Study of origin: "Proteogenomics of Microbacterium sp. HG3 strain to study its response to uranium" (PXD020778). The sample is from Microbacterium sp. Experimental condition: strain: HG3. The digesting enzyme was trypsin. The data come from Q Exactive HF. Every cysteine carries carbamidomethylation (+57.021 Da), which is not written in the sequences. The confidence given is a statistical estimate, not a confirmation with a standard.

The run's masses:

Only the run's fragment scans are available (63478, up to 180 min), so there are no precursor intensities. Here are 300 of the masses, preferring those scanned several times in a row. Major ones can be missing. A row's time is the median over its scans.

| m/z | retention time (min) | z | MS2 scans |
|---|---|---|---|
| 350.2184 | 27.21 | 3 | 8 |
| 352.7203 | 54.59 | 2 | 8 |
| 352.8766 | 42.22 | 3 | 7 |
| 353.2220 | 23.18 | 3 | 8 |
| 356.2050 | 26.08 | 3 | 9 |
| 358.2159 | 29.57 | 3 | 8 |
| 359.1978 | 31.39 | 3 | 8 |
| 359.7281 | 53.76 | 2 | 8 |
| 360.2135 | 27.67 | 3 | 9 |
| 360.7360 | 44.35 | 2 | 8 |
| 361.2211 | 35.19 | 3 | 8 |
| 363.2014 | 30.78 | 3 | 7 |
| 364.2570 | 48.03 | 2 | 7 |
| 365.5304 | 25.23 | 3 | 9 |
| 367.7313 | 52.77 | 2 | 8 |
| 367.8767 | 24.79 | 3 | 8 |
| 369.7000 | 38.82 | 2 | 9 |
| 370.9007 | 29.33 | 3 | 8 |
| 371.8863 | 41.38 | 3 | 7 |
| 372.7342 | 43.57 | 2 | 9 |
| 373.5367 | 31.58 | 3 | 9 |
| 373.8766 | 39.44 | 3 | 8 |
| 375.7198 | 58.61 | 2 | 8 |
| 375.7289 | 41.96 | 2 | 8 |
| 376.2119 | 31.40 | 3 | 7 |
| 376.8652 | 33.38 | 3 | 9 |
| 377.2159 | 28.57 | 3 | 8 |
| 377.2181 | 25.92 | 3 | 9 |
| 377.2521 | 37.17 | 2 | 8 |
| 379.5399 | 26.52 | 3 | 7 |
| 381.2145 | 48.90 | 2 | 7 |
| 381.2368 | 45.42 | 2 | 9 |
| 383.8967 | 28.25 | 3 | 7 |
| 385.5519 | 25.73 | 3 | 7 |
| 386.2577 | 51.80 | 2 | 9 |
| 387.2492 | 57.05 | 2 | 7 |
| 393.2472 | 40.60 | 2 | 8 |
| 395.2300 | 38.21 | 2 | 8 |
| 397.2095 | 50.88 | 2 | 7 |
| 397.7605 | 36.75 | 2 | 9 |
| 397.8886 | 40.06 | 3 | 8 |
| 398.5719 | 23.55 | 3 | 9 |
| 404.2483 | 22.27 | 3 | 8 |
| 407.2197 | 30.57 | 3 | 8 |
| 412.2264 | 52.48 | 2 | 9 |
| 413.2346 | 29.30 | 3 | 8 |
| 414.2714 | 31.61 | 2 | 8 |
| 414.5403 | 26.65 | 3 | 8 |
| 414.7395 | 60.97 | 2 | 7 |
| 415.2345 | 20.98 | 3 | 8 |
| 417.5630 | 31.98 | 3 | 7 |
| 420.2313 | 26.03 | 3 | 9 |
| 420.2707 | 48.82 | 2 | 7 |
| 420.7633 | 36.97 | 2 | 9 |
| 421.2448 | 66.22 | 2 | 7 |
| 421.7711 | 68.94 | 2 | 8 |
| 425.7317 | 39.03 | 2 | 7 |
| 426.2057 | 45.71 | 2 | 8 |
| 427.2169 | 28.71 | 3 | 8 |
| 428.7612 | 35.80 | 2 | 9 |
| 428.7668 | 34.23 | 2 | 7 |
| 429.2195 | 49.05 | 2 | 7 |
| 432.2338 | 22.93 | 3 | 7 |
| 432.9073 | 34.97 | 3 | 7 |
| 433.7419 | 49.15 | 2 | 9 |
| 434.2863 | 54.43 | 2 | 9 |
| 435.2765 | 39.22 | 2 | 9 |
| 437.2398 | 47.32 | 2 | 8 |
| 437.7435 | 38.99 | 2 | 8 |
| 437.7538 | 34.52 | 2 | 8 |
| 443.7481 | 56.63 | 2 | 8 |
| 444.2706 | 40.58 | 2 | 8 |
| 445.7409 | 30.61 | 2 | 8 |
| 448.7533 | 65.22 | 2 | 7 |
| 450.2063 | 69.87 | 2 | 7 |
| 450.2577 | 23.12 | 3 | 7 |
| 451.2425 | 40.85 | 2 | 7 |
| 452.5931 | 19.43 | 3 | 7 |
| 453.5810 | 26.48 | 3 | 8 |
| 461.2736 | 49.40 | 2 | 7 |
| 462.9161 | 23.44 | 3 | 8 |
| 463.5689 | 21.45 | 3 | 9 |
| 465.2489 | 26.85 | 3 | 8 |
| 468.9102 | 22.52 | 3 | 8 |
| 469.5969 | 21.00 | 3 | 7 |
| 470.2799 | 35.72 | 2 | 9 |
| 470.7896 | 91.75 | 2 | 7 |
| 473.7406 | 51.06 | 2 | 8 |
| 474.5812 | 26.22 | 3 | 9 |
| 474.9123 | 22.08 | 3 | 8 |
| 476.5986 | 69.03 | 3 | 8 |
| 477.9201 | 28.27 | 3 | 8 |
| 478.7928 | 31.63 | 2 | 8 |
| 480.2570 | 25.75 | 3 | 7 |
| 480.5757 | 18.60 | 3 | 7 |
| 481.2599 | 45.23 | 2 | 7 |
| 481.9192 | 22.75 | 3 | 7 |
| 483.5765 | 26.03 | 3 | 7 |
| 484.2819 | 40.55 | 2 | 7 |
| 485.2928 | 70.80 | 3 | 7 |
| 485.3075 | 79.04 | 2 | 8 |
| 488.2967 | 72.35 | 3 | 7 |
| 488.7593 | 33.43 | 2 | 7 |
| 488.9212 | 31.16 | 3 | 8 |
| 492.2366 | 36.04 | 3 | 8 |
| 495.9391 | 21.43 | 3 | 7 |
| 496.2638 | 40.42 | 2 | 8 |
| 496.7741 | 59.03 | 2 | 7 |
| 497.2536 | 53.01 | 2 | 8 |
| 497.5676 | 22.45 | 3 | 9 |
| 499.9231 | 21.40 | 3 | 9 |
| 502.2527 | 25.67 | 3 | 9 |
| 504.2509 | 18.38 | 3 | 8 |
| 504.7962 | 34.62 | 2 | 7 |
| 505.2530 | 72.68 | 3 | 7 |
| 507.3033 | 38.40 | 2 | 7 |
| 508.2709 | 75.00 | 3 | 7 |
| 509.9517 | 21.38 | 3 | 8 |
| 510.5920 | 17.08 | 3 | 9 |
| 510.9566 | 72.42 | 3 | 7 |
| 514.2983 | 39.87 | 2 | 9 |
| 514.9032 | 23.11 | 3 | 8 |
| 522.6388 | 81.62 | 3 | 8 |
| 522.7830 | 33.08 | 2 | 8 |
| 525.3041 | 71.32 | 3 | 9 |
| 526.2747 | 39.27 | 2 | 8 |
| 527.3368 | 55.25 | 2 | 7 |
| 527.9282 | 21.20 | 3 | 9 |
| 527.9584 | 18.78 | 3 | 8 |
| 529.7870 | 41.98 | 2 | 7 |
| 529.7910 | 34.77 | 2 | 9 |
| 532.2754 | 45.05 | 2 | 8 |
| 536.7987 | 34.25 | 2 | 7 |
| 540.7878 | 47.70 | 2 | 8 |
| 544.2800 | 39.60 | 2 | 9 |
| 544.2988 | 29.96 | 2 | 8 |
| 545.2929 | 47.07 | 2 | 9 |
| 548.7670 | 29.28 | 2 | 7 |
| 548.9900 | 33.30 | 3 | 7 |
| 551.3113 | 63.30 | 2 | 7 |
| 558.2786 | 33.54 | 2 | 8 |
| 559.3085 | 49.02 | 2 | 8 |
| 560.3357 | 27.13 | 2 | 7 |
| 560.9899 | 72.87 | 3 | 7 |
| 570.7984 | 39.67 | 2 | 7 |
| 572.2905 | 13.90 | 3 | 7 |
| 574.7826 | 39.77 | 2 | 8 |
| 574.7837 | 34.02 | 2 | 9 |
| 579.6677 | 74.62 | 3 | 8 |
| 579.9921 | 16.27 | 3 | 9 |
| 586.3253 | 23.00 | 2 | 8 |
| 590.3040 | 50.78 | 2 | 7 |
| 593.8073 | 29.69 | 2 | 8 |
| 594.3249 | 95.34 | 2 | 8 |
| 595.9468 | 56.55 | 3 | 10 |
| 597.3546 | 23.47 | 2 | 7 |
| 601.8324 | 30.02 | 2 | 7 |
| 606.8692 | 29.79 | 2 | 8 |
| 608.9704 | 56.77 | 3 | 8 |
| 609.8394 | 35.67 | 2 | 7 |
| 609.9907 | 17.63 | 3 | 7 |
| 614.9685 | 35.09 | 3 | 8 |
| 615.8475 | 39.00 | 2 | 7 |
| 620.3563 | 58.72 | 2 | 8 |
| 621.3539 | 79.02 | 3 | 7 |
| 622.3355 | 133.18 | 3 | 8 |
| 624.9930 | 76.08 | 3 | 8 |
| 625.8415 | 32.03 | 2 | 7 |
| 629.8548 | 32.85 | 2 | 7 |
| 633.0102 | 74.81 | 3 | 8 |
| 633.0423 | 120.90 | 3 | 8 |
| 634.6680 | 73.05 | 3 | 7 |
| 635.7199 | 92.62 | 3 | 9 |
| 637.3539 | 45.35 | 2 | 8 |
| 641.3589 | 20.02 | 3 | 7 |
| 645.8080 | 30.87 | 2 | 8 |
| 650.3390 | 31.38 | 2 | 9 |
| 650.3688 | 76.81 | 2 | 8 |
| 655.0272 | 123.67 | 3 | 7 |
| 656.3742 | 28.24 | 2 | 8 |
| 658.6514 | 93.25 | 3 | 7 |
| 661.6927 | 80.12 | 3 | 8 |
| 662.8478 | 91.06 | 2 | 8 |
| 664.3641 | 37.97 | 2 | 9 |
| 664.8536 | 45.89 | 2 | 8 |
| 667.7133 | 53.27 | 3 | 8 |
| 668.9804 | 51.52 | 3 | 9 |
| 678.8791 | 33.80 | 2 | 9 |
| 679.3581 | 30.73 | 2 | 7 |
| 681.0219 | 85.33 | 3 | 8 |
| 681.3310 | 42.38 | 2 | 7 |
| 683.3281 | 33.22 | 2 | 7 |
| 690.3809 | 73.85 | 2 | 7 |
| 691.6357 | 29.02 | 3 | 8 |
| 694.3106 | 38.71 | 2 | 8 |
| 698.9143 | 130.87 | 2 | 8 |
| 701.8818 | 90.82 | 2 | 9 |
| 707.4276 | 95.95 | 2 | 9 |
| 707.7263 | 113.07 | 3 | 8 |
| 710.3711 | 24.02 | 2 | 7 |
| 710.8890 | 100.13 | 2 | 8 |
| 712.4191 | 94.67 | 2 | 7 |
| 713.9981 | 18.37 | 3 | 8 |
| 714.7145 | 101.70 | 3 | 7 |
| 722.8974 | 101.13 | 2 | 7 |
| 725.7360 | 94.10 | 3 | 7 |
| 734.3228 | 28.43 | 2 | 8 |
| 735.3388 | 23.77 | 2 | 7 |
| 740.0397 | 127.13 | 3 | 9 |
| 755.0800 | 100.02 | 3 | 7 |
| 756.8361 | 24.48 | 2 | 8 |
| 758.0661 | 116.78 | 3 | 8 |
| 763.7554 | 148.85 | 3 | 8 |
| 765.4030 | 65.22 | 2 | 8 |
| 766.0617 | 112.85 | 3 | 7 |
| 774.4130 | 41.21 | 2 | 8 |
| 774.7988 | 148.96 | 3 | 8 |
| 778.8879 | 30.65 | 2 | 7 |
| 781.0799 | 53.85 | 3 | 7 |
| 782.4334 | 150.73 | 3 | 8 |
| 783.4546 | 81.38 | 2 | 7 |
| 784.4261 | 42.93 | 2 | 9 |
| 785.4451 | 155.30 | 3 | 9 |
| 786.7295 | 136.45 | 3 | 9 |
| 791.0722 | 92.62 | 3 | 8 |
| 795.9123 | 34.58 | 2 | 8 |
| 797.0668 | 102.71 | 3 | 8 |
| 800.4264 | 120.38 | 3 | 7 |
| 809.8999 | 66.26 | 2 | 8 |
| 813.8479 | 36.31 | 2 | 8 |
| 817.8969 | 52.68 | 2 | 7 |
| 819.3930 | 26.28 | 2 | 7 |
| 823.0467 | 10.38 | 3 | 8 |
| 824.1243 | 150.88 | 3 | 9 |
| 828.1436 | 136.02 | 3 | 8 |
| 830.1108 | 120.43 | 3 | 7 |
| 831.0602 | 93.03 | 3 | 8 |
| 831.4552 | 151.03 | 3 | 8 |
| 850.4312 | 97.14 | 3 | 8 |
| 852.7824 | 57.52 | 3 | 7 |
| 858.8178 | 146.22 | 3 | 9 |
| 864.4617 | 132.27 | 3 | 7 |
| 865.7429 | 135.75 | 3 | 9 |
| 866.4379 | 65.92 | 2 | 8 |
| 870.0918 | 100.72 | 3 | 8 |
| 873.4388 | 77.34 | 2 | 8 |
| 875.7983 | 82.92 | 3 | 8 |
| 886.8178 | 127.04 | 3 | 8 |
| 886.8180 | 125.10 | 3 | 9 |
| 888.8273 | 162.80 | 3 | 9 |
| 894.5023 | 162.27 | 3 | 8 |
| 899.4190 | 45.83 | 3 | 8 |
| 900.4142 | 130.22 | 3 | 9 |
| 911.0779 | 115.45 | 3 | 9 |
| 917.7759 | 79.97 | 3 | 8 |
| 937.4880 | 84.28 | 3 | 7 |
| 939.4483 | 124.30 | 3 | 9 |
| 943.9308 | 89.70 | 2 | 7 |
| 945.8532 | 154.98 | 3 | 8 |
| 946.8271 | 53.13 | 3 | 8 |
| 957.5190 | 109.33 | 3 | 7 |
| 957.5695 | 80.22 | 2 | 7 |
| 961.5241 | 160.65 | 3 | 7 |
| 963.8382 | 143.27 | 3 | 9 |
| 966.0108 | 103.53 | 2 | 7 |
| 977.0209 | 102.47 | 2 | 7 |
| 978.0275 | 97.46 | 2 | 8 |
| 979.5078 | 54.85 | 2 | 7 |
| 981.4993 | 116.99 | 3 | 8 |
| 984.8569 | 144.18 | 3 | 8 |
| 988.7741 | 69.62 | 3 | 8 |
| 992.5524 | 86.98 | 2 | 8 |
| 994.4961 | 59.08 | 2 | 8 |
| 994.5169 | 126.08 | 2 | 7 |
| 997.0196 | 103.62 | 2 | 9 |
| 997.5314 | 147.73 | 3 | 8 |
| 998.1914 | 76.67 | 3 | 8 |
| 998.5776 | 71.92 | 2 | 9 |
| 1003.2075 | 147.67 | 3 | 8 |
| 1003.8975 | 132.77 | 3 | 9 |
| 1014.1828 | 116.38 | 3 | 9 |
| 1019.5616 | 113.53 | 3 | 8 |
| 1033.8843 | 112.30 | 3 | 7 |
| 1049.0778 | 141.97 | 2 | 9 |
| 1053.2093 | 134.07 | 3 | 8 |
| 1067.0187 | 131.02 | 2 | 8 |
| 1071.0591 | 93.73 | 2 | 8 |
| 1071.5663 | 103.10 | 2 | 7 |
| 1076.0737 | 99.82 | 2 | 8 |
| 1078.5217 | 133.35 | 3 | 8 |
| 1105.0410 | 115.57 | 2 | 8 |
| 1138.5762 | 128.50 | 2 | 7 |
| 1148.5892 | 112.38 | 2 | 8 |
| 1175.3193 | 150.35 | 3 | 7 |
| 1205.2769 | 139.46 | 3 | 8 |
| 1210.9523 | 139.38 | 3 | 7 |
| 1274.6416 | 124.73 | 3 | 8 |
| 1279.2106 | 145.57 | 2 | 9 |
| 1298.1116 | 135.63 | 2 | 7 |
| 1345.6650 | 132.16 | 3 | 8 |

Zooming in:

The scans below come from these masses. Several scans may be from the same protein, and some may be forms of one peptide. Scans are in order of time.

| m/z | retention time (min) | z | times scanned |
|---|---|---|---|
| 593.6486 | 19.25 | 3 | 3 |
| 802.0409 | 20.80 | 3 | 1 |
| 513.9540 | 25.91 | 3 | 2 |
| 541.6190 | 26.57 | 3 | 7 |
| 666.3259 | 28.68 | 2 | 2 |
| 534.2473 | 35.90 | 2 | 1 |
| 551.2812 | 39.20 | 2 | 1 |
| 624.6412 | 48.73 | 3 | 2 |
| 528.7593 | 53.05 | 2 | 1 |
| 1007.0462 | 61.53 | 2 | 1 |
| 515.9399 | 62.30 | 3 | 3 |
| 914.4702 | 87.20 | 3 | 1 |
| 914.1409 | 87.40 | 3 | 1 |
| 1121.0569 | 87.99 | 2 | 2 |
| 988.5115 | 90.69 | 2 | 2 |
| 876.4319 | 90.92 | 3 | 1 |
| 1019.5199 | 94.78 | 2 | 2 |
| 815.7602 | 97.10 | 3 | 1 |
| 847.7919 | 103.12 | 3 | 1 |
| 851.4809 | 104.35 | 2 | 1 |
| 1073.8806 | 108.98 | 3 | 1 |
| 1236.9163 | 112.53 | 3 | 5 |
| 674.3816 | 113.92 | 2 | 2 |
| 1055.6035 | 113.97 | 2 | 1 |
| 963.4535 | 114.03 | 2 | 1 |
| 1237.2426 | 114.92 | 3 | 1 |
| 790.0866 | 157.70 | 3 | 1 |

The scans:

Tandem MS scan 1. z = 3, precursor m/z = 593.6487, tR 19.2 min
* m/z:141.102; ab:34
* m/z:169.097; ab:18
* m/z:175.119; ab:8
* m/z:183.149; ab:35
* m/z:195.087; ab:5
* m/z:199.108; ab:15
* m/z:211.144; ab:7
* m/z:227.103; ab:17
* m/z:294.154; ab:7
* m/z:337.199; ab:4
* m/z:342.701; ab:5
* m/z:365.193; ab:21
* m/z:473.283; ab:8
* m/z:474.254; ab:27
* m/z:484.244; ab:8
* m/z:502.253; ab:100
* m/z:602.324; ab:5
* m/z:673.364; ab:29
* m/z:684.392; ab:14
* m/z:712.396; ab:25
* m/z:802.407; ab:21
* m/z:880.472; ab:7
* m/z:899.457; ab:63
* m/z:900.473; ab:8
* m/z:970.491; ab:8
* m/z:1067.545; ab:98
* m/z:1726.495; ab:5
Proposed peptide: HGVAHPLPAPEAEAQVR
Chance of being right: 0.99
Peak identities: 141.102 (PA-CO internal), 169.097 (PA internal), 175.119 (y1), 183.149 (PL-CO internal), 195.087 (b2), 199.108 (PE-CO internal), 211.144 (PL internal), 227.103 (PE internal), 294.154 (b3), 337.199 (a4), 365.193 (b4), 473.283 (y4), 474.254 (a5), 484.244 (b5-H2O), 502.253 (b5), 602.324 (y5), 673.364 (y6), 684.392 (a7), 712.396 (b7), 802.407 (y7), 880.472 (b9), 899.457 (y8), 970.491 (y9), 1067.545 (y10)

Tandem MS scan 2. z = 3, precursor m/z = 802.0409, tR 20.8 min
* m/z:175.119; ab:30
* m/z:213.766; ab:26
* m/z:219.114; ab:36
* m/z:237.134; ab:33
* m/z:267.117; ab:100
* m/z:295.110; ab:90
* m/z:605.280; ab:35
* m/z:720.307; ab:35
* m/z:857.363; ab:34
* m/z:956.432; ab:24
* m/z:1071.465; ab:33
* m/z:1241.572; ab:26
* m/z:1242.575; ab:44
Proposed peptide: YMVHGTSHHLGIDVHDCAQAR
Chance of being right: 0.90
Source protein: Xaa-Pro aminopeptidase (F6W70_05575, A0AAD3ZZT5, Microbacterium maritypicum)
Peak identities: 175.119 (y1), 237.134 (VH internal), 267.117 (a2), 295.110 (b2), 605.280 (y5), 720.307 (y6), 857.363 (y7), 956.432 (y8), 1071.465 (y9), 1241.572 (y11)

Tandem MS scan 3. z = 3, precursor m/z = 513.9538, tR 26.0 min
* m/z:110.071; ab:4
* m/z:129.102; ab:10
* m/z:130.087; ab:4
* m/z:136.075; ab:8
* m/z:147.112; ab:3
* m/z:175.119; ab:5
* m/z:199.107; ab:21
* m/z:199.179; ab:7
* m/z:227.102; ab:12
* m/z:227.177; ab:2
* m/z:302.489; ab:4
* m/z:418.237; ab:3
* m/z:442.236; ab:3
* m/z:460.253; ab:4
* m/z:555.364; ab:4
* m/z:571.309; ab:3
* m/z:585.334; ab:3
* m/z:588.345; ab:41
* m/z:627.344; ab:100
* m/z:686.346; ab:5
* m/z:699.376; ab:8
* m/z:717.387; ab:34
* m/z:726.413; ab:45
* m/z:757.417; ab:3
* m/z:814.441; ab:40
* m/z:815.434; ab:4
Proposed peptide: ILREDVPEGLRDK
Chance of being right: 0.99
Source protein: Chaperone protein ClpB (clpB_1, A0A4Y4B7Q1, Microbacterium maritypicum)
Peak identities: 129.102 (y1-H2O), 130.087 (y1-NH3), 147.112 (y1), 199.107 (PE-CO internal), 199.179 (a2), 227.102 (PE internal), 227.177 (b2), 418.237 (y3), 442.236 (GLRD internal), 588.345 (y5), 627.344 (b5), 699.376 (y6-H2O), 717.387 (y6), 726.413 (b6), 814.441 (y7)

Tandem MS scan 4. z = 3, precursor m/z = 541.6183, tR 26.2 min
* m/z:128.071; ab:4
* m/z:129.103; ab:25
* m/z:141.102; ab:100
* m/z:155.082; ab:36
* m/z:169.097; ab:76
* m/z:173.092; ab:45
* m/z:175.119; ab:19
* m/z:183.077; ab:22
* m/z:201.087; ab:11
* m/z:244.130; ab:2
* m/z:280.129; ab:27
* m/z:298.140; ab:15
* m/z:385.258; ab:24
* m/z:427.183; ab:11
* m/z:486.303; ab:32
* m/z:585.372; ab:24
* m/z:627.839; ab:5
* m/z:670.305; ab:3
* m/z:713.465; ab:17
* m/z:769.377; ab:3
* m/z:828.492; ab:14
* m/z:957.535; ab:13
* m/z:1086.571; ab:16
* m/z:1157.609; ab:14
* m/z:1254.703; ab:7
Proposed peptide: EAPAPAEEDKVTPLR
Chance of being right: 0.99
Peak identities: 141.102 (AP-CO internal), 169.097 (AP internal), 173.092 (a2), 175.119 (y1), 183.077 (b2-H2O), 201.087 (b2), 244.130 (DK internal), 280.129 (b3-H2O), 298.140 (b3), 385.258 (y3), 427.183 (PAEE internal), 486.303 (y4), 585.372 (y5), 627.839 (y11++), 670.305 (PAEEDK internal), 713.465 (y6), 828.492 (y7), 957.535 (y8), 1086.571 (y9), 1157.609 (y10)

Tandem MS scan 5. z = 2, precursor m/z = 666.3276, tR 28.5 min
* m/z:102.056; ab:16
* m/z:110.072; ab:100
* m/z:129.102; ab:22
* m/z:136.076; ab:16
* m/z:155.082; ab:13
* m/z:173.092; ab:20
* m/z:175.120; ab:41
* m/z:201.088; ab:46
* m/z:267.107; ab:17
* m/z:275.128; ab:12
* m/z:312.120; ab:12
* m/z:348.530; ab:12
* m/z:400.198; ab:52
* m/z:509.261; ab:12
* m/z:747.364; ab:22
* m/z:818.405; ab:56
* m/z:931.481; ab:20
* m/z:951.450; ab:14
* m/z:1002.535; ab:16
Proposed peptide: EAEALAETDQVR
Chance of being right: 0.99
Source protein: histidine kinase (F6W70_11285, A0AAD3ZY26, Microbacterium maritypicum)
Peak identities: 102.056 (a1), 173.092 (a2), 175.120 (y1), 201.088 (b2), 312.120 (b3-H2O), 747.364 (y6), 818.405 (y7), 931.481 (y8), 1002.535 (y9)

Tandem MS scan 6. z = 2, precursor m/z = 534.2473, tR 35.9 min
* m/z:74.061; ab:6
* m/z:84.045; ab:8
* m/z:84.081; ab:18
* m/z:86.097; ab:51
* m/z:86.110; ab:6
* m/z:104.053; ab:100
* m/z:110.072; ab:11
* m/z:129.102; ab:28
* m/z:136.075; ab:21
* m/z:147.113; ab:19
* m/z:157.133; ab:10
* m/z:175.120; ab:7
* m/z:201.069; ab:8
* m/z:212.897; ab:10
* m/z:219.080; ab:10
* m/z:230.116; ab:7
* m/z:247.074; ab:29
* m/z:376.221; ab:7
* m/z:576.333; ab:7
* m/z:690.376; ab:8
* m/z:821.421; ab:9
Proposed peptide: MDMNSLTQK
Chance of being right: 0.99
Source protein: Chaperone protein ClpB (clpB_1, A0A4Y4B7Q1, Microbacterium maritypicum)
Peak identities: 74.061 (T immonium), 84.045 (Q-NH3 immonium), 84.081 (K-NH3 immonium), 86.097 (L/I immonium), 104.053 (M immonium), 129.102 (y1-H2O), 147.113 (y1), 219.080 (a2), 230.116 (TQ internal), 247.074 (b2), 376.221 (y3), 576.333 (y5), 690.376 (y6), 821.421 (y7)

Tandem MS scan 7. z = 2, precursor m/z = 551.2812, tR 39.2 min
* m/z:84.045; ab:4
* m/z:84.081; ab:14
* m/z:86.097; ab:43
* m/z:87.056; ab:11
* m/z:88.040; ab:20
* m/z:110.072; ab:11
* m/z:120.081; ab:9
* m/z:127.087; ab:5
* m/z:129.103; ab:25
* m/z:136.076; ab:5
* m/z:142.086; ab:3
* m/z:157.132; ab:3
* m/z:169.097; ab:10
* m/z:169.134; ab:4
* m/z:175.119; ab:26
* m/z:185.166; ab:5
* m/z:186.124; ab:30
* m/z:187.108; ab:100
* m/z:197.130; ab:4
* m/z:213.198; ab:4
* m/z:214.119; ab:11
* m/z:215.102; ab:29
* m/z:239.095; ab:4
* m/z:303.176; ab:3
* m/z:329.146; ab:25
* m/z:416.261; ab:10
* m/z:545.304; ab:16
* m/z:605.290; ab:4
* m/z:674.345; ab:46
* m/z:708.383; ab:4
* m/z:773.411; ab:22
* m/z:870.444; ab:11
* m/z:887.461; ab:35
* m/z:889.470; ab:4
Proposed peptide: DVNVEELQR
Chance of being right: 0.99
Source protein: DUF2469 domain-containing protein (NMQ05_09630, A0ACD4B1N6, Microbacterium maritypicum)
Peak identities: 84.045 (E-H2O immonium), 86.097 (L/I immonium), 87.056 (N immonium), 88.040 (a1), 175.119 (y1), 186.124 (VN-CO internal), 187.108 (a2), 214.119 (VN internal), 215.102 (b2), 303.176 (y2), 329.146 (b3), 416.261 (y3), 545.304 (y4), 674.345 (y5), 773.411 (y6), 887.461 (y7)

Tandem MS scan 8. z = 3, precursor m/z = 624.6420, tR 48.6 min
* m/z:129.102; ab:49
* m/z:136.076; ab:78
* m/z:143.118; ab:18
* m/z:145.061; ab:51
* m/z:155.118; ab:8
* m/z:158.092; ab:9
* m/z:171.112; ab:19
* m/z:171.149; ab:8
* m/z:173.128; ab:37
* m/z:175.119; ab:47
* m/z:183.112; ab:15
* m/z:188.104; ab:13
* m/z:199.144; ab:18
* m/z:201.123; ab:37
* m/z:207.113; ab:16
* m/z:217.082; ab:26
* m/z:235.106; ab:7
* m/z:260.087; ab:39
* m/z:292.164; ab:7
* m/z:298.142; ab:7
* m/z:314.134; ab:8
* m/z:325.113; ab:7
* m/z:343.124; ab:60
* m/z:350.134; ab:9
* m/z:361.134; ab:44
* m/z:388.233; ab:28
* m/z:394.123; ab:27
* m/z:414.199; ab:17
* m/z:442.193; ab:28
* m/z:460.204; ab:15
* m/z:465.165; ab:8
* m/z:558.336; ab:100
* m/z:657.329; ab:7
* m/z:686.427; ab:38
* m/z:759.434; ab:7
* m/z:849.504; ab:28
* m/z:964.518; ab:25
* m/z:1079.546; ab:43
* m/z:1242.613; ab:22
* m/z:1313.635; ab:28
Proposed peptide: SGDTVVAYDDYKGIAAAR
Chance of being right: 0.99
Peak identities: 136.076 (Y immonium), 143.118 (VA-CO internal), 145.061 (b2), 158.092 (y1-NH3), 171.112 (VA internal), 171.149 (VV-CO internal), 173.128 (TV-CO internal), 175.119 (y1), 183.112 (TV-H2O internal), 199.144 (VV internal), 201.123 (TV internal), 207.113 (AY-CO internal), 217.082 (DT internal), 235.106 (AY internal), 260.087 (b3), 292.164 (YK internal), 343.124 (b4-H2O), 350.134 (AYD internal), 361.134 (b4), 388.233 (y4), 394.123 (YDD internal), 442.193 (b5-H2O), 460.204 (b5), 558.336 (y6), 657.329 (y12++), 686.427 (y7), 849.504 (y8), 964.518 (y9), 1079.546 (y10), 1242.613 (y11), 1313.635 (y12)

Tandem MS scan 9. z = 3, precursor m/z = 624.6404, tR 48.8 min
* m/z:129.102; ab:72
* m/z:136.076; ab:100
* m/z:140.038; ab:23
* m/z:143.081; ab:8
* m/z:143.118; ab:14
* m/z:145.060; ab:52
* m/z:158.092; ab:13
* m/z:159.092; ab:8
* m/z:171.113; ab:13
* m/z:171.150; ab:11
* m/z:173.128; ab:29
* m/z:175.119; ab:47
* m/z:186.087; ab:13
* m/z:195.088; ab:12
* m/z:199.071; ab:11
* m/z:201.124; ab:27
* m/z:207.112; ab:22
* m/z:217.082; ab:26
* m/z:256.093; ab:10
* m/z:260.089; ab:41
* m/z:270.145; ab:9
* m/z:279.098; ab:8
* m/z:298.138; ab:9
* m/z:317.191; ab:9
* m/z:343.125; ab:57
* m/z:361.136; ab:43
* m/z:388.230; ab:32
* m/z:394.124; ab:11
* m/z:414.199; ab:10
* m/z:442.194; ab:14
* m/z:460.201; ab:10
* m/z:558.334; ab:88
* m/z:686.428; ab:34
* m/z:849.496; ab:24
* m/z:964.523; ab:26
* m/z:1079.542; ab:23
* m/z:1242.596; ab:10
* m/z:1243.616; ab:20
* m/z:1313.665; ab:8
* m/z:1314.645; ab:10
The same precursor as scan 8 and at about the same time. Recurring here: scan 8's y1, y4, y6, y7, y8, y9, y10 and y11.
Proposed peptide: SGDTVVAYDDYKGIAAAR
Chance of being right: 0.99
Peak identities: 136.076 (Y immonium), 143.081 (AA internal), 143.118 (VA-CO internal), 145.060 (b2), 158.092 (y1-NH3), 171.113 (VA internal), 173.128 (TV-CO internal), 175.119 (y1), 199.071 (DT-H2O internal), 201.124 (TV internal), 217.082 (DT internal), 260.089 (b3), 279.098 (YD internal), 317.191 (y3), 343.125 (b4-H2O), 361.136 (b4), 388.230 (y4), 394.124 (YDD internal), 442.194 (b5-H2O), 460.201 (b5), 558.334 (y6), 686.428 (y7), 849.496 (y8), 964.523 (y9), 1079.542 (y10), 1242.596 (y11), 1313.665 (y12)

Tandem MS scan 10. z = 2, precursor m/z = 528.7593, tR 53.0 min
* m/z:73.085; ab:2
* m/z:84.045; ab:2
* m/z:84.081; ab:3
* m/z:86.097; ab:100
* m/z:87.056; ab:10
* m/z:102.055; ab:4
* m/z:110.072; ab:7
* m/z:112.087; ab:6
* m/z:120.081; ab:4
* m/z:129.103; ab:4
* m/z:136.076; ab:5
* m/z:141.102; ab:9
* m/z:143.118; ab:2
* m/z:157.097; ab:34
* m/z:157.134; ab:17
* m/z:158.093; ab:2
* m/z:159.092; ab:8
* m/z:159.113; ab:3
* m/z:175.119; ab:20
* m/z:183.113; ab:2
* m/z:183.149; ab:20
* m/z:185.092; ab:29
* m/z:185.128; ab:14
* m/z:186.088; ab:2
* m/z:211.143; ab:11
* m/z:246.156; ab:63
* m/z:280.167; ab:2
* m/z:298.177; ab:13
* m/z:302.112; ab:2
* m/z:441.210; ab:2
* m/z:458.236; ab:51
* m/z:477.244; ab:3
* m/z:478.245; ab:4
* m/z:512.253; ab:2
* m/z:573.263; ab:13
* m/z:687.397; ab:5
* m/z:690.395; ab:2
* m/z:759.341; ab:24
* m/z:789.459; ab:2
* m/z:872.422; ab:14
Proposed peptide: SPLWDPDAR
Chance of being right: 0.99
Peak identities: 86.097 (L/I immonium), 112.087 (R-NH3 immonium), 157.097 (a2), 158.093 (y1-NH3), 159.092 (W immonium), 175.119 (y1), 183.149 (PL-CO internal), 185.092 (b2), 211.143 (PL internal), 246.156 (y2), 280.167 (b3-H2O), 298.177 (b3), 302.112 (WD internal), 441.210 (y4-NH3), 458.236 (y4), 512.253 (PLWD internal), 573.263 (y5), 759.341 (y6), 872.422 (y7)

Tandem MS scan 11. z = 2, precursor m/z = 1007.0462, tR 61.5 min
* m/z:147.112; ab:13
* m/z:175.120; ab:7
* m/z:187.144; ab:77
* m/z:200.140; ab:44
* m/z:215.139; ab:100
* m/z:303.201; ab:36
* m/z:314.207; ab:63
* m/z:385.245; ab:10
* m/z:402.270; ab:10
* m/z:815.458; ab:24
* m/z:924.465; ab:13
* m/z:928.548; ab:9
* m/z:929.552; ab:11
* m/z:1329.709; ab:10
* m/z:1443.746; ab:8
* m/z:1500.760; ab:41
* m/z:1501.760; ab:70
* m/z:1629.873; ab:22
Proposed peptide: TIVAKGDGDEVLANDLVGVK
Chance of being right: 0.99
Peak identities: 147.112 (y1), 187.144 (a2), 200.140 (AK internal), 215.139 (b2), 303.201 (y3), 314.207 (b3), 385.245 (b4), 402.270 (y4), 815.458 (y8), 928.548 (y9), 1443.746 (y14), 1500.760 (y15), 1501.760 (y15 13C)

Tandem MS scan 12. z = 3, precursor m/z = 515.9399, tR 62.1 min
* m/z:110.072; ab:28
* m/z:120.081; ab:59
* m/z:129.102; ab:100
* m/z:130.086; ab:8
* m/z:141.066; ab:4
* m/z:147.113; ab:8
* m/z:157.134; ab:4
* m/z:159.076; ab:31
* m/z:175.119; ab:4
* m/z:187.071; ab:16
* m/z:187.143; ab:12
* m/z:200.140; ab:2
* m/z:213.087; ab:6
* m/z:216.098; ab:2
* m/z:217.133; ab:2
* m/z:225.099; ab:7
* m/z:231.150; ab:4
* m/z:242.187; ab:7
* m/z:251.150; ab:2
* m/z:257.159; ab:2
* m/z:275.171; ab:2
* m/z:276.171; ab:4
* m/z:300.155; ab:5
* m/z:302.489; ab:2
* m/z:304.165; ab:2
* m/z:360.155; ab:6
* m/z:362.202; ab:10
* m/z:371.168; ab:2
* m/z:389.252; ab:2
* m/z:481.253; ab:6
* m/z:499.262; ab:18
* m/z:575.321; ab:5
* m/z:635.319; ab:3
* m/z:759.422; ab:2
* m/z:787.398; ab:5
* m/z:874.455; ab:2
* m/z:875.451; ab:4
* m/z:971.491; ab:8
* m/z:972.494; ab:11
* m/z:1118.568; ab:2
Proposed peptide: DAIKFPDFIHSQK
Chance of being right: 0.99
Peak identities: 110.072 (H immonium), 120.081 (F immonium), 129.102 (y1-H2O), 130.086 (y1-NH3), 147.113 (y1), 159.076 (a2), 187.071 (b2), 213.087 (PD internal), 216.098 (SQ internal), 225.099 (HS internal), 242.187 (IK internal), 251.150 (IH internal), 257.159 (y2-H2O), 275.171 (y2), 276.171 (KF internal), 300.155 (b3), 360.155 (FPD internal), 362.202 (y3), 389.252 (IKF internal), 481.253 (y4-H2O), 499.262 (y4), 575.321 (b5), 759.422 (y6), 787.398 (b7), 874.455 (y7), 971.491 (y8), 1118.568 (y9)

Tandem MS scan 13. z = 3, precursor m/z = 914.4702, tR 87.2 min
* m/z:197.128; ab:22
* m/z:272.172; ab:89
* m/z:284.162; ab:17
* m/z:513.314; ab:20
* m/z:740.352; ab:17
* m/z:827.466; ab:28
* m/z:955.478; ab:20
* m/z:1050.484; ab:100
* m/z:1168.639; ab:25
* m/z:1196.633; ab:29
Proposed peptide: GIGVRIEDDIVM[Oxidation]TEDGPVNLSAGIPR as its M+2 isotope
Chance of being right: 0.30
Other contenders: GIGVRIEDDIVM[Oxidation]TEDGPVN[Deamidated]LSAGIPR as its M+1 isotope, 0.30
Either deamidation, or the instrument picked a heavier isotope.
Source protein: Xaa-Pro aminopeptidase (F6W70_05575, A0AAD3ZZT5, Microbacterium maritypicum), if the peptide is right
Peak identities under the best match: 197.128 (PV internal), 272.172 (y2), 513.314 (y5), 827.466 (y8), 955.478 (b9)

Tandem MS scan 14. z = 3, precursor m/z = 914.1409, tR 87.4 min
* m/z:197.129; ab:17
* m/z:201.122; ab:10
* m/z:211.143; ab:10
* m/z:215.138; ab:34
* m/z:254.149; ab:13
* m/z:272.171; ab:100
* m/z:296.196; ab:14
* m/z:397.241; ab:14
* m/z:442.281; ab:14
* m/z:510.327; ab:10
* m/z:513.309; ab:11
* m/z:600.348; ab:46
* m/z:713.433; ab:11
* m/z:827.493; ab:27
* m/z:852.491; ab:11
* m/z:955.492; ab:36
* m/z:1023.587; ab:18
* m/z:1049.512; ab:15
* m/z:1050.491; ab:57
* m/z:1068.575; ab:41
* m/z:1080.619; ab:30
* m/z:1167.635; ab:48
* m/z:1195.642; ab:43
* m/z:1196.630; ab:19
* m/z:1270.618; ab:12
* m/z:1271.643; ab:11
Proposed peptide: GIGVRIEDDIVM[Oxidation]TEDGPVNLSAGIPR as its M+1 isotope
Chance of being right: 0.90
Source protein: Xaa-Pro aminopeptidase (F6W70_05575, A0AAD3ZZT5, Microbacterium maritypicum)
Peak identities: 197.129 (PV internal), 201.122 (LS internal), 211.143 (IP internal), 254.149 (GPV internal), 272.171 (y2), 442.281 (y4), 513.309 (y5), 600.348 (y6), 713.433 (y7), 955.492 (b9), 1023.587 (y10), 1068.575 (b10), 1080.619 (y11), 1167.635 (b11), 1195.642 (y12)

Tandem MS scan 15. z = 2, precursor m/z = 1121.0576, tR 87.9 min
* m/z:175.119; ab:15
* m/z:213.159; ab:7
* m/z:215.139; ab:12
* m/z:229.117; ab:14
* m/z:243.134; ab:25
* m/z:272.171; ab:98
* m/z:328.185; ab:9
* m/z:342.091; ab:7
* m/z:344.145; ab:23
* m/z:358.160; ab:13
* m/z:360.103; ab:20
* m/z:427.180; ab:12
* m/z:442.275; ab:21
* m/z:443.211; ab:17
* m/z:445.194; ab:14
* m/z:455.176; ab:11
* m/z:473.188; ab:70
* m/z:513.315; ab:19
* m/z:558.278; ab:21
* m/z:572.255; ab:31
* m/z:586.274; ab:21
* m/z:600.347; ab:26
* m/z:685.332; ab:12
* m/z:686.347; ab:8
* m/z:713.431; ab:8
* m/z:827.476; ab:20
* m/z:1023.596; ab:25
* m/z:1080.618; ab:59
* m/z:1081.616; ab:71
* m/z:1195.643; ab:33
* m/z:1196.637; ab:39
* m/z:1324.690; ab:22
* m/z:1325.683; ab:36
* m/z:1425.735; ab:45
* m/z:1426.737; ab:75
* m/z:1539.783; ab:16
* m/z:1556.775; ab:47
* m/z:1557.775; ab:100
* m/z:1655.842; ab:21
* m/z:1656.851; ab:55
Proposed peptide: IEDDIVMTEDGPVNLSAGIPR
Chance of being right: 0.99
Source protein: Xaa-Pro aminopeptidase (F6W70_05575, A0AAD3ZZT5, Microbacterium maritypicum)
Peak identities: 175.119 (y1), 213.159 (IV internal), 215.139 (a2), 229.117 (DI internal), 243.134 (b2), 272.171 (y2), 328.185 (DIV internal), 342.091 (EDD-H2O internal), 344.145 (DDI internal), 358.160 (b3), 360.103 (EDD internal), 442.275 (y4), 443.211 (DDIV internal), 445.194 (a4), 455.176 (b4-H2O), 473.188 (b4), 513.315 (y5), 558.278 (a5), 586.274 (b5), 600.347 (y6), 713.431 (y7), 827.476 (y8), 1023.596 (y10), 1080.618 (y11), 1081.616 (y11 13C), 1195.643 (y12), 1196.637 (y12 13C), 1324.690 (y13), 1425.735 (y14), 1426.737 (y14 13C), 1556.775 (y15), 1655.842 (y16)

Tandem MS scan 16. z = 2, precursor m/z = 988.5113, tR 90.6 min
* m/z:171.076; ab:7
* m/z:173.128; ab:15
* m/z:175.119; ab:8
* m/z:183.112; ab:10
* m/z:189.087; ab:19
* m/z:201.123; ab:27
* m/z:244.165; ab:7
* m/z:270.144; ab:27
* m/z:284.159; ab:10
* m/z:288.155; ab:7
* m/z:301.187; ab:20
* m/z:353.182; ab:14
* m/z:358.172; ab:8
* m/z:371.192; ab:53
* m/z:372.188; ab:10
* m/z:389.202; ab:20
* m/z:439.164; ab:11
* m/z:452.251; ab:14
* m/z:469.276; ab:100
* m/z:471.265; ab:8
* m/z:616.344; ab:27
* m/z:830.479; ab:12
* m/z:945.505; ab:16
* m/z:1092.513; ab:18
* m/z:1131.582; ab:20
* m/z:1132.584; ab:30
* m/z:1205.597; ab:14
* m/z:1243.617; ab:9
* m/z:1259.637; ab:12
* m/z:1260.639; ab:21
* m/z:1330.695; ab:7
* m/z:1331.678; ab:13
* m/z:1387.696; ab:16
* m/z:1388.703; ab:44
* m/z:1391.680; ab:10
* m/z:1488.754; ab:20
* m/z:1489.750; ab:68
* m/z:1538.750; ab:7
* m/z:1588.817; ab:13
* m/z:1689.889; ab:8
Proposed peptide: STVTVTGAQWDTLFPAGPK
Chance of being right: 0.99
Peak identities: 171.076 (b2-H2O), 173.128 (TV-CO internal), 183.112 (TV-H2O internal), 189.087 (b2), 201.123 (TV internal), 244.165 (y2), 270.144 (b3-H2O), 284.159 (y3-NH3), 288.155 (b3), 301.187 (y3), 358.172 (TGAQ internal), 371.192 (b4-H2O), 389.202 (b4), 452.251 (y5-NH3), 469.276 (y5), 616.344 (y6), 830.479 (y8), 945.505 (y9), 1131.582 (y10), 1259.637 (y11), 1330.695 (y12), 1387.696 (y13), 1488.754 (y14), 1489.750 (b14-H2O)

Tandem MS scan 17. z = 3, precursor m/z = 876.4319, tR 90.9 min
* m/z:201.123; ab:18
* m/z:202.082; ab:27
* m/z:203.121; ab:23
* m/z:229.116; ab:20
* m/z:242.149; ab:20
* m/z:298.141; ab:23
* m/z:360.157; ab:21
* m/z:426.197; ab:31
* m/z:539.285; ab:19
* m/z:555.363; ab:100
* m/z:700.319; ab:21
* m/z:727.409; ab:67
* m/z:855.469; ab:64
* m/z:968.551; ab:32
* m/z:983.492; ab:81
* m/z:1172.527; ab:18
Proposed peptide: MVEPTSGEVEIDGESVLQGDPVALR
Chance of being right: 0.90
Source protein: ABC-type quaternary amine transporter (MLI01_00650, A0A4Y4B3W6, Microbacterium maritypicum)
Peak identities: 201.123 (VE-CO internal), 203.121 (a2), 229.116 (VE internal), 242.149 (LQ internal), 360.157 (b3), 555.363 (y5), 727.409 (y7), 855.469 (y8), 968.551 (y9), 983.492 (y19-NH3++)

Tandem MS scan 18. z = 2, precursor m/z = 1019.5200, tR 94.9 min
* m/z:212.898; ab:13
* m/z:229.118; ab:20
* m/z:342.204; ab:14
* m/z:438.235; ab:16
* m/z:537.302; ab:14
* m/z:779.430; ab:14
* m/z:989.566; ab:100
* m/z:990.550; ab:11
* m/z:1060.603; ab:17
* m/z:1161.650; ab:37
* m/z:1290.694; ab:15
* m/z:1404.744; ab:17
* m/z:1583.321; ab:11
Proposed peptide: LDIYENETAPILEVYGAK
Chance of being right: 0.99
Peak identities: 229.118 (b2), 342.204 (b3), 438.235 (y4), 537.302 (y5), 779.430 (y7), 989.566 (y9), 1060.603 (y10), 1161.650 (y11), 1290.694 (y12), 1404.744 (y13)

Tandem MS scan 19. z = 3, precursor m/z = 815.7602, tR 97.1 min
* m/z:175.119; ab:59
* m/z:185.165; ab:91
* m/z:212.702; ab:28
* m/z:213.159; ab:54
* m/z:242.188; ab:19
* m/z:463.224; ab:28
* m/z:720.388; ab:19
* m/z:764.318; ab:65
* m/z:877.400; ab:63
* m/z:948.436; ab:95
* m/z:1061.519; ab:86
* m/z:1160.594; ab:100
Proposed peptide: LKDSYISVEHLVLALADDSSNR
Chance of being right: 0.90
Source protein: Chaperone protein ClpB (clpB_1, A0A4Y4B7Q1, Microbacterium maritypicum)
Peak identities: 175.119 (y1), 185.165 (LV-CO internal), 213.159 (LV internal), 242.188 (b2), 463.224 (y4), 720.388 (b6), 764.318 (y7), 877.400 (y8), 948.436 (y9), 1061.519 (y10), 1160.594 (y11)

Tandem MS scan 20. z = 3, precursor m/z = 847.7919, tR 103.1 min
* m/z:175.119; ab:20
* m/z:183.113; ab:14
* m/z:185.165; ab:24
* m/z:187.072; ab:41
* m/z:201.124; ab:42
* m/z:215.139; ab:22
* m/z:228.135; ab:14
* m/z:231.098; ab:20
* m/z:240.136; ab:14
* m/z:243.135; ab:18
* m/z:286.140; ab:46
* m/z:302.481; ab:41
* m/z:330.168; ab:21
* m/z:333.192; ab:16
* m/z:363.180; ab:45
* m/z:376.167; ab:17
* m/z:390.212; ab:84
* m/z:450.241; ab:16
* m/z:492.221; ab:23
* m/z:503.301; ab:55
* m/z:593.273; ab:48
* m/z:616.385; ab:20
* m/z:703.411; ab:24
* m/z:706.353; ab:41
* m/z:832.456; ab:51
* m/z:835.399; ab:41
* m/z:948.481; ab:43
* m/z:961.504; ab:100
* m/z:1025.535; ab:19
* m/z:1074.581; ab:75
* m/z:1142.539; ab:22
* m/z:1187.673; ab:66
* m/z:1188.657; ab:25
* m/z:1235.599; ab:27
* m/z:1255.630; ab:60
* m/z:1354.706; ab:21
Proposed peptide: IGGAGLRDSPTTEVLLEESILGWK
Chance of being right: 0.99
Peak identities: 183.113 (SI-H2O internal), 201.124 (SI internal), 215.139 (LE-CO internal), 228.135 (b3), 231.098 (TE internal), 243.135 (LE internal), 330.168 (TEV internal), 333.192 (y2), 390.212 (y3), 503.301 (y4), 616.385 (y5), 703.411 (y6), 832.456 (y7), 961.504 (y8), 1025.535 (b11), 1074.581 (y9), 1187.673 (y10), 1255.630 (b13), 1354.706 (b14)
Probably co-isolated: EGVVTVEESQTFGTELELTEGMR (3+), giving 175.119 (y1), 187.072 (b2), 286.140 (b3), 363.180 (y3), 492.221 (y4), 593.273 (y5), 706.353 (y6), 835.399 (y7), 948.481 (y8), 1235.599 (y11)

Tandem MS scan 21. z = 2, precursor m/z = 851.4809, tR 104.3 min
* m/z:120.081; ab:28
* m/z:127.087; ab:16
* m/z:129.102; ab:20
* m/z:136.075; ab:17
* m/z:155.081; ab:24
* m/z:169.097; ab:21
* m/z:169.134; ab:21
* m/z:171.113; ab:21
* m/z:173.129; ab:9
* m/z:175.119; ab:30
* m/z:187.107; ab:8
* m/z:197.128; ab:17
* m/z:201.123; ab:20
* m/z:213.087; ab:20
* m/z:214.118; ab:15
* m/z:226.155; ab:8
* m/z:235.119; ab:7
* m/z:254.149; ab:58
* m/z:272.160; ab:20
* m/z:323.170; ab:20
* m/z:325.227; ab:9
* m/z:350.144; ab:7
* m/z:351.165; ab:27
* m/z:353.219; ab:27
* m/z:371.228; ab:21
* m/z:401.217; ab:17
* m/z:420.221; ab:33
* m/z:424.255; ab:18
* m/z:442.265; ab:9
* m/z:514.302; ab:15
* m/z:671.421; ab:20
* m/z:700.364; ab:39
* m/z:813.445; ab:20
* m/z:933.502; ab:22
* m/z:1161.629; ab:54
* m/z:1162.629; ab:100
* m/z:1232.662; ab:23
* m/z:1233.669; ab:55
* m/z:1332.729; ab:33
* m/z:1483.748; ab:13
Proposed peptide: VATVVAPLGVLFDGTSR
Chance of being right: 0.90
Source protein: Alcohol dehydrogenase catalytic domain-containing protein (F6W70_09440, A0AAD3X5D6, Microbacterium maritypicum)
Peak identities: 120.081 (F immonium), 171.113 (b2), 175.119 (y1), 254.149 (b3-H2O), 272.160 (b3), 353.219 (b4-H2O), 371.228 (b4), 420.221 (y4), 1161.629 (y11), 1232.662 (y12)
Probably co-isolated: SGPASQPWLEPDVCDVIGELPER (3+), giving 401.217 (y3), 514.302 (y4), 700.364 (y6), 813.445 (y7)

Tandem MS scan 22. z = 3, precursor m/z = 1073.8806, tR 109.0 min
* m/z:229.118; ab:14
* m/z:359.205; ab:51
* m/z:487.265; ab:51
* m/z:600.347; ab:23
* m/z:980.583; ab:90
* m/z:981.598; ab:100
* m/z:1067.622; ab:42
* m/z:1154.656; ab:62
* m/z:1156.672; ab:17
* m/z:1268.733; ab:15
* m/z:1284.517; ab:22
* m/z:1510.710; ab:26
Proposed peptide: RFDSGQSFNDEIISGAVELSSPGLIIGAPSR
Chance of being right: 0.60
Peak identities: 229.118 (VE internal), 359.205 (y3), 487.265 (y5), 600.347 (y6), 980.583 (y10), 1067.622 (y11), 1154.656 (y12)

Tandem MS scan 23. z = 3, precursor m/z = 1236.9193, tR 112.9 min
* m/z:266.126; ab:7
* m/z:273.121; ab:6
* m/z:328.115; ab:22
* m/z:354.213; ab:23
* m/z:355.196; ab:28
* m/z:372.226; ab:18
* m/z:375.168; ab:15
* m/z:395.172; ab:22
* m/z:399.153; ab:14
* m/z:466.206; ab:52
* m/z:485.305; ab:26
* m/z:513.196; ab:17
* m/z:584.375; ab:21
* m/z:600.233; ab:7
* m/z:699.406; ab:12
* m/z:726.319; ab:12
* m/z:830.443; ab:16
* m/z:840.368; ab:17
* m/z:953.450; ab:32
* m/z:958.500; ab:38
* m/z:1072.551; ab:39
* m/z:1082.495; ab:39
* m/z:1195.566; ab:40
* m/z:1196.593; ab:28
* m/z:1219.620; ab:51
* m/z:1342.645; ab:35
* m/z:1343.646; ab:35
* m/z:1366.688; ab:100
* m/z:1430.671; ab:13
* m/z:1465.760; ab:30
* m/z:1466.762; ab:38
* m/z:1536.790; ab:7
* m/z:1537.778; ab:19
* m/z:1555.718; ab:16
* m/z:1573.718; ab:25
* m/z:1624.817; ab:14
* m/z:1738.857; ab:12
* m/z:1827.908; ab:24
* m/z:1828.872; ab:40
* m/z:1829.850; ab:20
Proposed peptide: AGHEAPYNIELFSGSPDDANSAVFFNGAMDVLQPK
Chance of being right: 0.99
Peak identities: 266.126 (b3), 273.121 (ANS internal), 328.115 (PDD internal), 354.213 (y3-H2O), 355.196 (y3-NH3), 372.226 (y3), 375.168 (PYN internal), 395.172 (b4), 399.153 (PDDA internal), 466.206 (b5), 485.305 (y4), 513.196 (PDDAN internal), 584.375 (y5), 699.406 (y6), 726.319 (b7), 830.443 (y7), 840.368 (b8), 953.450 (b9), 958.500 (y9), 1072.551 (y10), 1082.495 (b10), 1195.566 (b11), 1219.620 (y11), 1342.645 (b12), 1343.646 (b12 13C), 1366.688 (y12), 1465.760 (y13), 1466.762 (y13 13C), 1536.790 (y14), 1555.718 (b15-H2O), 1573.718 (b15)

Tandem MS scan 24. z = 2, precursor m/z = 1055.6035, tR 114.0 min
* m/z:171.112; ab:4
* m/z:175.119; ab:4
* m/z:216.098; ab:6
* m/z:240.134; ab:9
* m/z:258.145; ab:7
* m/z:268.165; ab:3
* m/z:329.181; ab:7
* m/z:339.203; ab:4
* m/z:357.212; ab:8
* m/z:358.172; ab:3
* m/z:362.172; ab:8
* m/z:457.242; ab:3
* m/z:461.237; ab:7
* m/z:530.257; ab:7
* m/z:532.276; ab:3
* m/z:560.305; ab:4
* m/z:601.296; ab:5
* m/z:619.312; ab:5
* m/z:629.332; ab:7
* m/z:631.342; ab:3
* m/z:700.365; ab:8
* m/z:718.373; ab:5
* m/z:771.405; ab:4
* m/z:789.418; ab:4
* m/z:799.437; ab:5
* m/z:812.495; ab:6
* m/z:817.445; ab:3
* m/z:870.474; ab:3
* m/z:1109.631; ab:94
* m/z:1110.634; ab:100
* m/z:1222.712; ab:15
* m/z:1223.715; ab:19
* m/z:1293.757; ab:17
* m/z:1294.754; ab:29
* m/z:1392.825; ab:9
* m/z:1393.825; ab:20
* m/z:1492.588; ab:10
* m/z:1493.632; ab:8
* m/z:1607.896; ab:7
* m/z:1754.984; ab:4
Proposed peptide: ASVVFDVVALPAETPLIAAAR
Chance of being right: 0.90
Source protein: Shikimate 5-dehydrogenase (PWF71_00265, A0AAJ5VBH3, Microbacterium maritypicum)
Peak identities: 171.112 (VA internal), 175.119 (y1), 240.134 (b3-H2O), 258.145 (b3), 339.203 (b4-H2O), 357.212 (b4), 362.172 (VFD internal), 461.237 (VVFD internal), 601.296 (b6-H2O), 619.312 (b6), 700.365 (b7-H2O), 718.373 (b7), 799.437 (b8-H2O), 812.495 (y8), 817.445 (b8), 870.474 (b9-H2O), 1109.631 (y11), 1110.634 (y11 13C), 1222.712 (y12), 1223.715 (y12 13C), 1293.757 (y13), 1392.825 (y14)

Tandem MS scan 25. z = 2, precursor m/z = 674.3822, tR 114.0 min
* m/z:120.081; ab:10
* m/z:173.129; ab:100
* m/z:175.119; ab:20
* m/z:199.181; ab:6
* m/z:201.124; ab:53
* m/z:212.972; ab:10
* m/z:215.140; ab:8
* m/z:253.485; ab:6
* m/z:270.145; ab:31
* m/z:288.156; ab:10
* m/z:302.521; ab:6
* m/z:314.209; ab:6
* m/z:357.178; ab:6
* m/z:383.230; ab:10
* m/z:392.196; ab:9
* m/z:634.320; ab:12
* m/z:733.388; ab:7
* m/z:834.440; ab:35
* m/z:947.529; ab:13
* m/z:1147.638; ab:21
Proposed peptide: SLSLLTVLENMK
Chance of being right: 0.99
Source protein: ABC transporter domain-containing protein (MLI01_23830, A0A4Y4B6U4, Microbacterium maritypicum)
Peak identities: 173.129 (a2), 201.124 (b2), 215.140 (LT internal), 270.145 (b3-H2O), 288.156 (b3), 314.209 (LSL internal), 357.178 (LEN internal), 383.230 (b4-H2O), 392.196 (y3), 634.320 (y5), 733.388 (y6), 834.440 (y7), 947.529 (y8), 1147.638 (y10)

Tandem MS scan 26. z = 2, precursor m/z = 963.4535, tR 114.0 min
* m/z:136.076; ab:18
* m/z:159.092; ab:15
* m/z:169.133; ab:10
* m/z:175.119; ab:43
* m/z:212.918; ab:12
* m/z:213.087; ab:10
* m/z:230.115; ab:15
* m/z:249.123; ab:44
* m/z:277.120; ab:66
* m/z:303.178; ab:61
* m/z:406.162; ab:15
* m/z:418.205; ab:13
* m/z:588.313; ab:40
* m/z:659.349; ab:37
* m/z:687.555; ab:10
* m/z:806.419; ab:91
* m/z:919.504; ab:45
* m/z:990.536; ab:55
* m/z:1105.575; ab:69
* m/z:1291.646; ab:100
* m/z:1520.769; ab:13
Proposed peptide: FEETQWDAIFAGLDAGR
Chance of being right: 0.99
Source protein: Amino acid ABC transporter substrate-binding protein (F6W70_03280, A0AAD3ZYY4, Microbacterium maritypicum)
Peak identities: 159.092 (W immonium), 175.119 (y1), 230.115 (TQ internal), 249.123 (a2), 277.120 (b2), 303.178 (y3), 406.162 (b3), 418.205 (y4), 588.313 (y6), 659.349 (y7), 806.419 (y8), 919.504 (y9), 990.536 (y10), 1105.575 (y11), 1291.646 (y12), 1520.769 (y14)

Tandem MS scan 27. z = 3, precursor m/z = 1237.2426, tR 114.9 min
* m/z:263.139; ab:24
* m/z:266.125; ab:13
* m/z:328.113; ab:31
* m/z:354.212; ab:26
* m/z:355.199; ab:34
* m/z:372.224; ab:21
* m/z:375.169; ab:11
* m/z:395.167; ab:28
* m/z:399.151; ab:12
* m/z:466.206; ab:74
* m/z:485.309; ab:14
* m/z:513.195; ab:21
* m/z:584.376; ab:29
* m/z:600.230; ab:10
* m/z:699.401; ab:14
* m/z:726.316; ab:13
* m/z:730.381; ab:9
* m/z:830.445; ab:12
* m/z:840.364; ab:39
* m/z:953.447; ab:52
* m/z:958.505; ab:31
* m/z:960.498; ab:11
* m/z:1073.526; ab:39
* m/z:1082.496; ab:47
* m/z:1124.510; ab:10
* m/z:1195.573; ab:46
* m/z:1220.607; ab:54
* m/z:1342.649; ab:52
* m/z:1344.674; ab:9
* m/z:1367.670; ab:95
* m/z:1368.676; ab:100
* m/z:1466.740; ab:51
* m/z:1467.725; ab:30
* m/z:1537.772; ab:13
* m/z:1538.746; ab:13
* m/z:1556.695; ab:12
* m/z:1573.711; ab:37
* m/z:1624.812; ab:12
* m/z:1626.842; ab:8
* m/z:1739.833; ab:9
Relative to scan 23, the neutral mass is about 0.97 Da heavier. Recurring here: scan 23's b12, b15, y3, y4, y5, y6, y7 and y9. Moved by the same mass: scan 23's y10 to 1073.526, y11 to 1220.607, y12 to 1367.670, y13 to 1466.740, y14 to 1537.772.
Proposed peptide: AGHEAPYNIELFSGSPDDANSAVFFN[Deamidated]GAMDVLQPK
Chance of being right: 0.99
Peak identities: 266.125 (b3), 328.113 (PDD internal), 354.212 (y3-H2O), 355.199 (y3-NH3), 372.224 (y3), 375.169 (PYN internal), 395.167 (b4), 399.151 (PDDA internal), 466.206 (b5), 485.309 (y4), 513.195 (PDDAN internal), 584.376 (y5), 600.230 (PDDANS internal), 699.401 (y6), 726.316 (b7), 730.381 (PYNIEL internal), 830.445 (y7), 840.364 (b8), 953.447 (b9), 958.505 (y9), 1073.526 (y10), 1082.496 (b10), 1195.573 (b11), 1220.607 (y11), 1342.649 (b12), 1367.670 (y12), 1368.676 (y12 13C), 1466.740 (y13), 1537.772 (y14), 1556.695 (b15-NH3), 1573.711 (b15), 1624.812 (y15)

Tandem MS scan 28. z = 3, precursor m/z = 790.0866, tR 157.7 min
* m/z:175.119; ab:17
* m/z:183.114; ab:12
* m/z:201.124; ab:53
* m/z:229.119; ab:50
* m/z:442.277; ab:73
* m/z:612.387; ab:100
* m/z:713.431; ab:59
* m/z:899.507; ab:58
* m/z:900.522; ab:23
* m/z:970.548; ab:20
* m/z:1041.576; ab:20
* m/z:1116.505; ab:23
Proposed peptide: EVVTEDEIAEIVAAWTGIPVAR
Chance of being right: 0.90
Source protein: Chaperone protein ClpB (clpB_1, A0A4Y4B7Q1, Microbacterium maritypicum)
Peak identities: 175.119 (y1), 201.124 (a2), 229.119 (b2), 442.277 (y4), 612.387 (y6), 713.431 (y7), 899.507 (y8), 970.548 (y9), 1041.576 (y10)

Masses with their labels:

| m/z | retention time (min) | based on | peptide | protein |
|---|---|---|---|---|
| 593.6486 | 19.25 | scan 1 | HGVAHPLPAPEAEAQVR | - |
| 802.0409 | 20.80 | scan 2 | YMVHGTSHHLGIDVHDCAQAR | Xaa-Pro aminopeptidase (A0AAD3ZZT5) |
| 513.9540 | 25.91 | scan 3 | ILREDVPEGLRDK | Chaperone protein ClpB (A0A4Y4B7Q1) |
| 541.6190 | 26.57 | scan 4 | EAPAPAEEDKVTPLR | - |
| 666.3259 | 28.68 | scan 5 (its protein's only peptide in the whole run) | EAEALAETDQVR | histidine kinase (A0AAD3ZY26) (rests on one peptide) |
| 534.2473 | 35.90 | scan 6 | MDMNSLTQK | Chaperone protein ClpB (A0A4Y4B7Q1) |
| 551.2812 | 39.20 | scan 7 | DVNVEELQR | DUF2469 domain-containing protein (A0ACD4B1N6) |
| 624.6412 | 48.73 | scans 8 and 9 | SGDTVVAYDDYKGIAAAR | - |
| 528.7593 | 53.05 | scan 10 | SPLWDPDAR | - |
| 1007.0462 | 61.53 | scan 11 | TIVAKGDGDEVLANDLVGVK | - |
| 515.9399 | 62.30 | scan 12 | DAIKFPDFIHSQK | - |
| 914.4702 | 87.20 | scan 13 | GIGVRIEDDIVM[Oxidation]TEDGPVNLSAGIPR as its M+2 isotope (only a guess) | Xaa-Pro aminopeptidase (A0AAD3ZZT5), if the peptide is right |
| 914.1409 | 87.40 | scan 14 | GIGVRIEDDIVM[Oxidation]TEDGPVNLSAGIPR as its M+1 isotope | Xaa-Pro aminopeptidase (A0AAD3ZZT5) |
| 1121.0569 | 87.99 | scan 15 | IEDDIVMTEDGPVNLSAGIPR | Xaa-Pro aminopeptidase (A0AAD3ZZT5) |
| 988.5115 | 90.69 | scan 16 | STVTVTGAQWDTLFPAGPK | - |
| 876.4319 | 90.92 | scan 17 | MVEPTSGEVEIDGESVLQGDPVALR | ABC-type quaternary amine transporter (A0A4Y4B3W6) |
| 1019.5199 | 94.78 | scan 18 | LDIYENETAPILEVYGAK | - |
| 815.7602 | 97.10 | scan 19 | LKDSYISVEHLVLALADDSSNR | Chaperone protein ClpB (A0A4Y4B7Q1) |
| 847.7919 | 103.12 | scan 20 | IGGAGLRDSPTTEVLLEESILGWK | - |
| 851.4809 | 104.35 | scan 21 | VATVVAPLGVLFDGTSR | Alcohol dehydrogenase catalytic domain-containing protein (A0AAD3X5D6) |
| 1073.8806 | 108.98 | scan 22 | RFDSGQSFNDEIISGAVELSSPGLIIGAPSR (uncertain) | - |
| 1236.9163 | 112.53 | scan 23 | AGHEAPYNIELFSGSPDDANSAVFFNGAMDVLQPK | - |
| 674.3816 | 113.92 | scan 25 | SLSLLTVLENMK | ABC transporter domain-containing protein (A0A4Y4B6U4) |
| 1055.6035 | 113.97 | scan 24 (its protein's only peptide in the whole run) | ASVVFDVVALPAETPLIAAAR | Shikimate 5-dehydrogenase (A0AAJ5VBH3) (rests on one peptide) |
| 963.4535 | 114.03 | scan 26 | FEETQWDAIFAGLDAGR | Amino acid ABC transporter substrate-binding protein (A0AAD3ZYY4) |
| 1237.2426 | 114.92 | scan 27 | AGHEAPYNIELFSGSPDDANSAVFFN[Deamidated]GAMDVLQPK | - |
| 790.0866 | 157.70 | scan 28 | EVVTEDEIAEIVAAWTGIPVAR | Chaperone protein ClpB (A0A4Y4B7Q1) |

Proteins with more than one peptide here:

- Scans 2, 14 and 15: 3 peptides of Xaa-Pro aminopeptidase (F6W70_05575, A0AAD3ZZT5, Microbacterium maritypicum). These scans cover residues 378-398 and 434-459 of its 473 residues. Scan 13 may belong here too.
- Scans 3, 6, 19 and 28: 4 peptides of Chaperone protein ClpB (clpB_1, A0A4Y4B7Q1, Microbacterium maritypicum). These scans cover residues 1-9, 104-125, 228-240 and 537-558 of its 875 residues.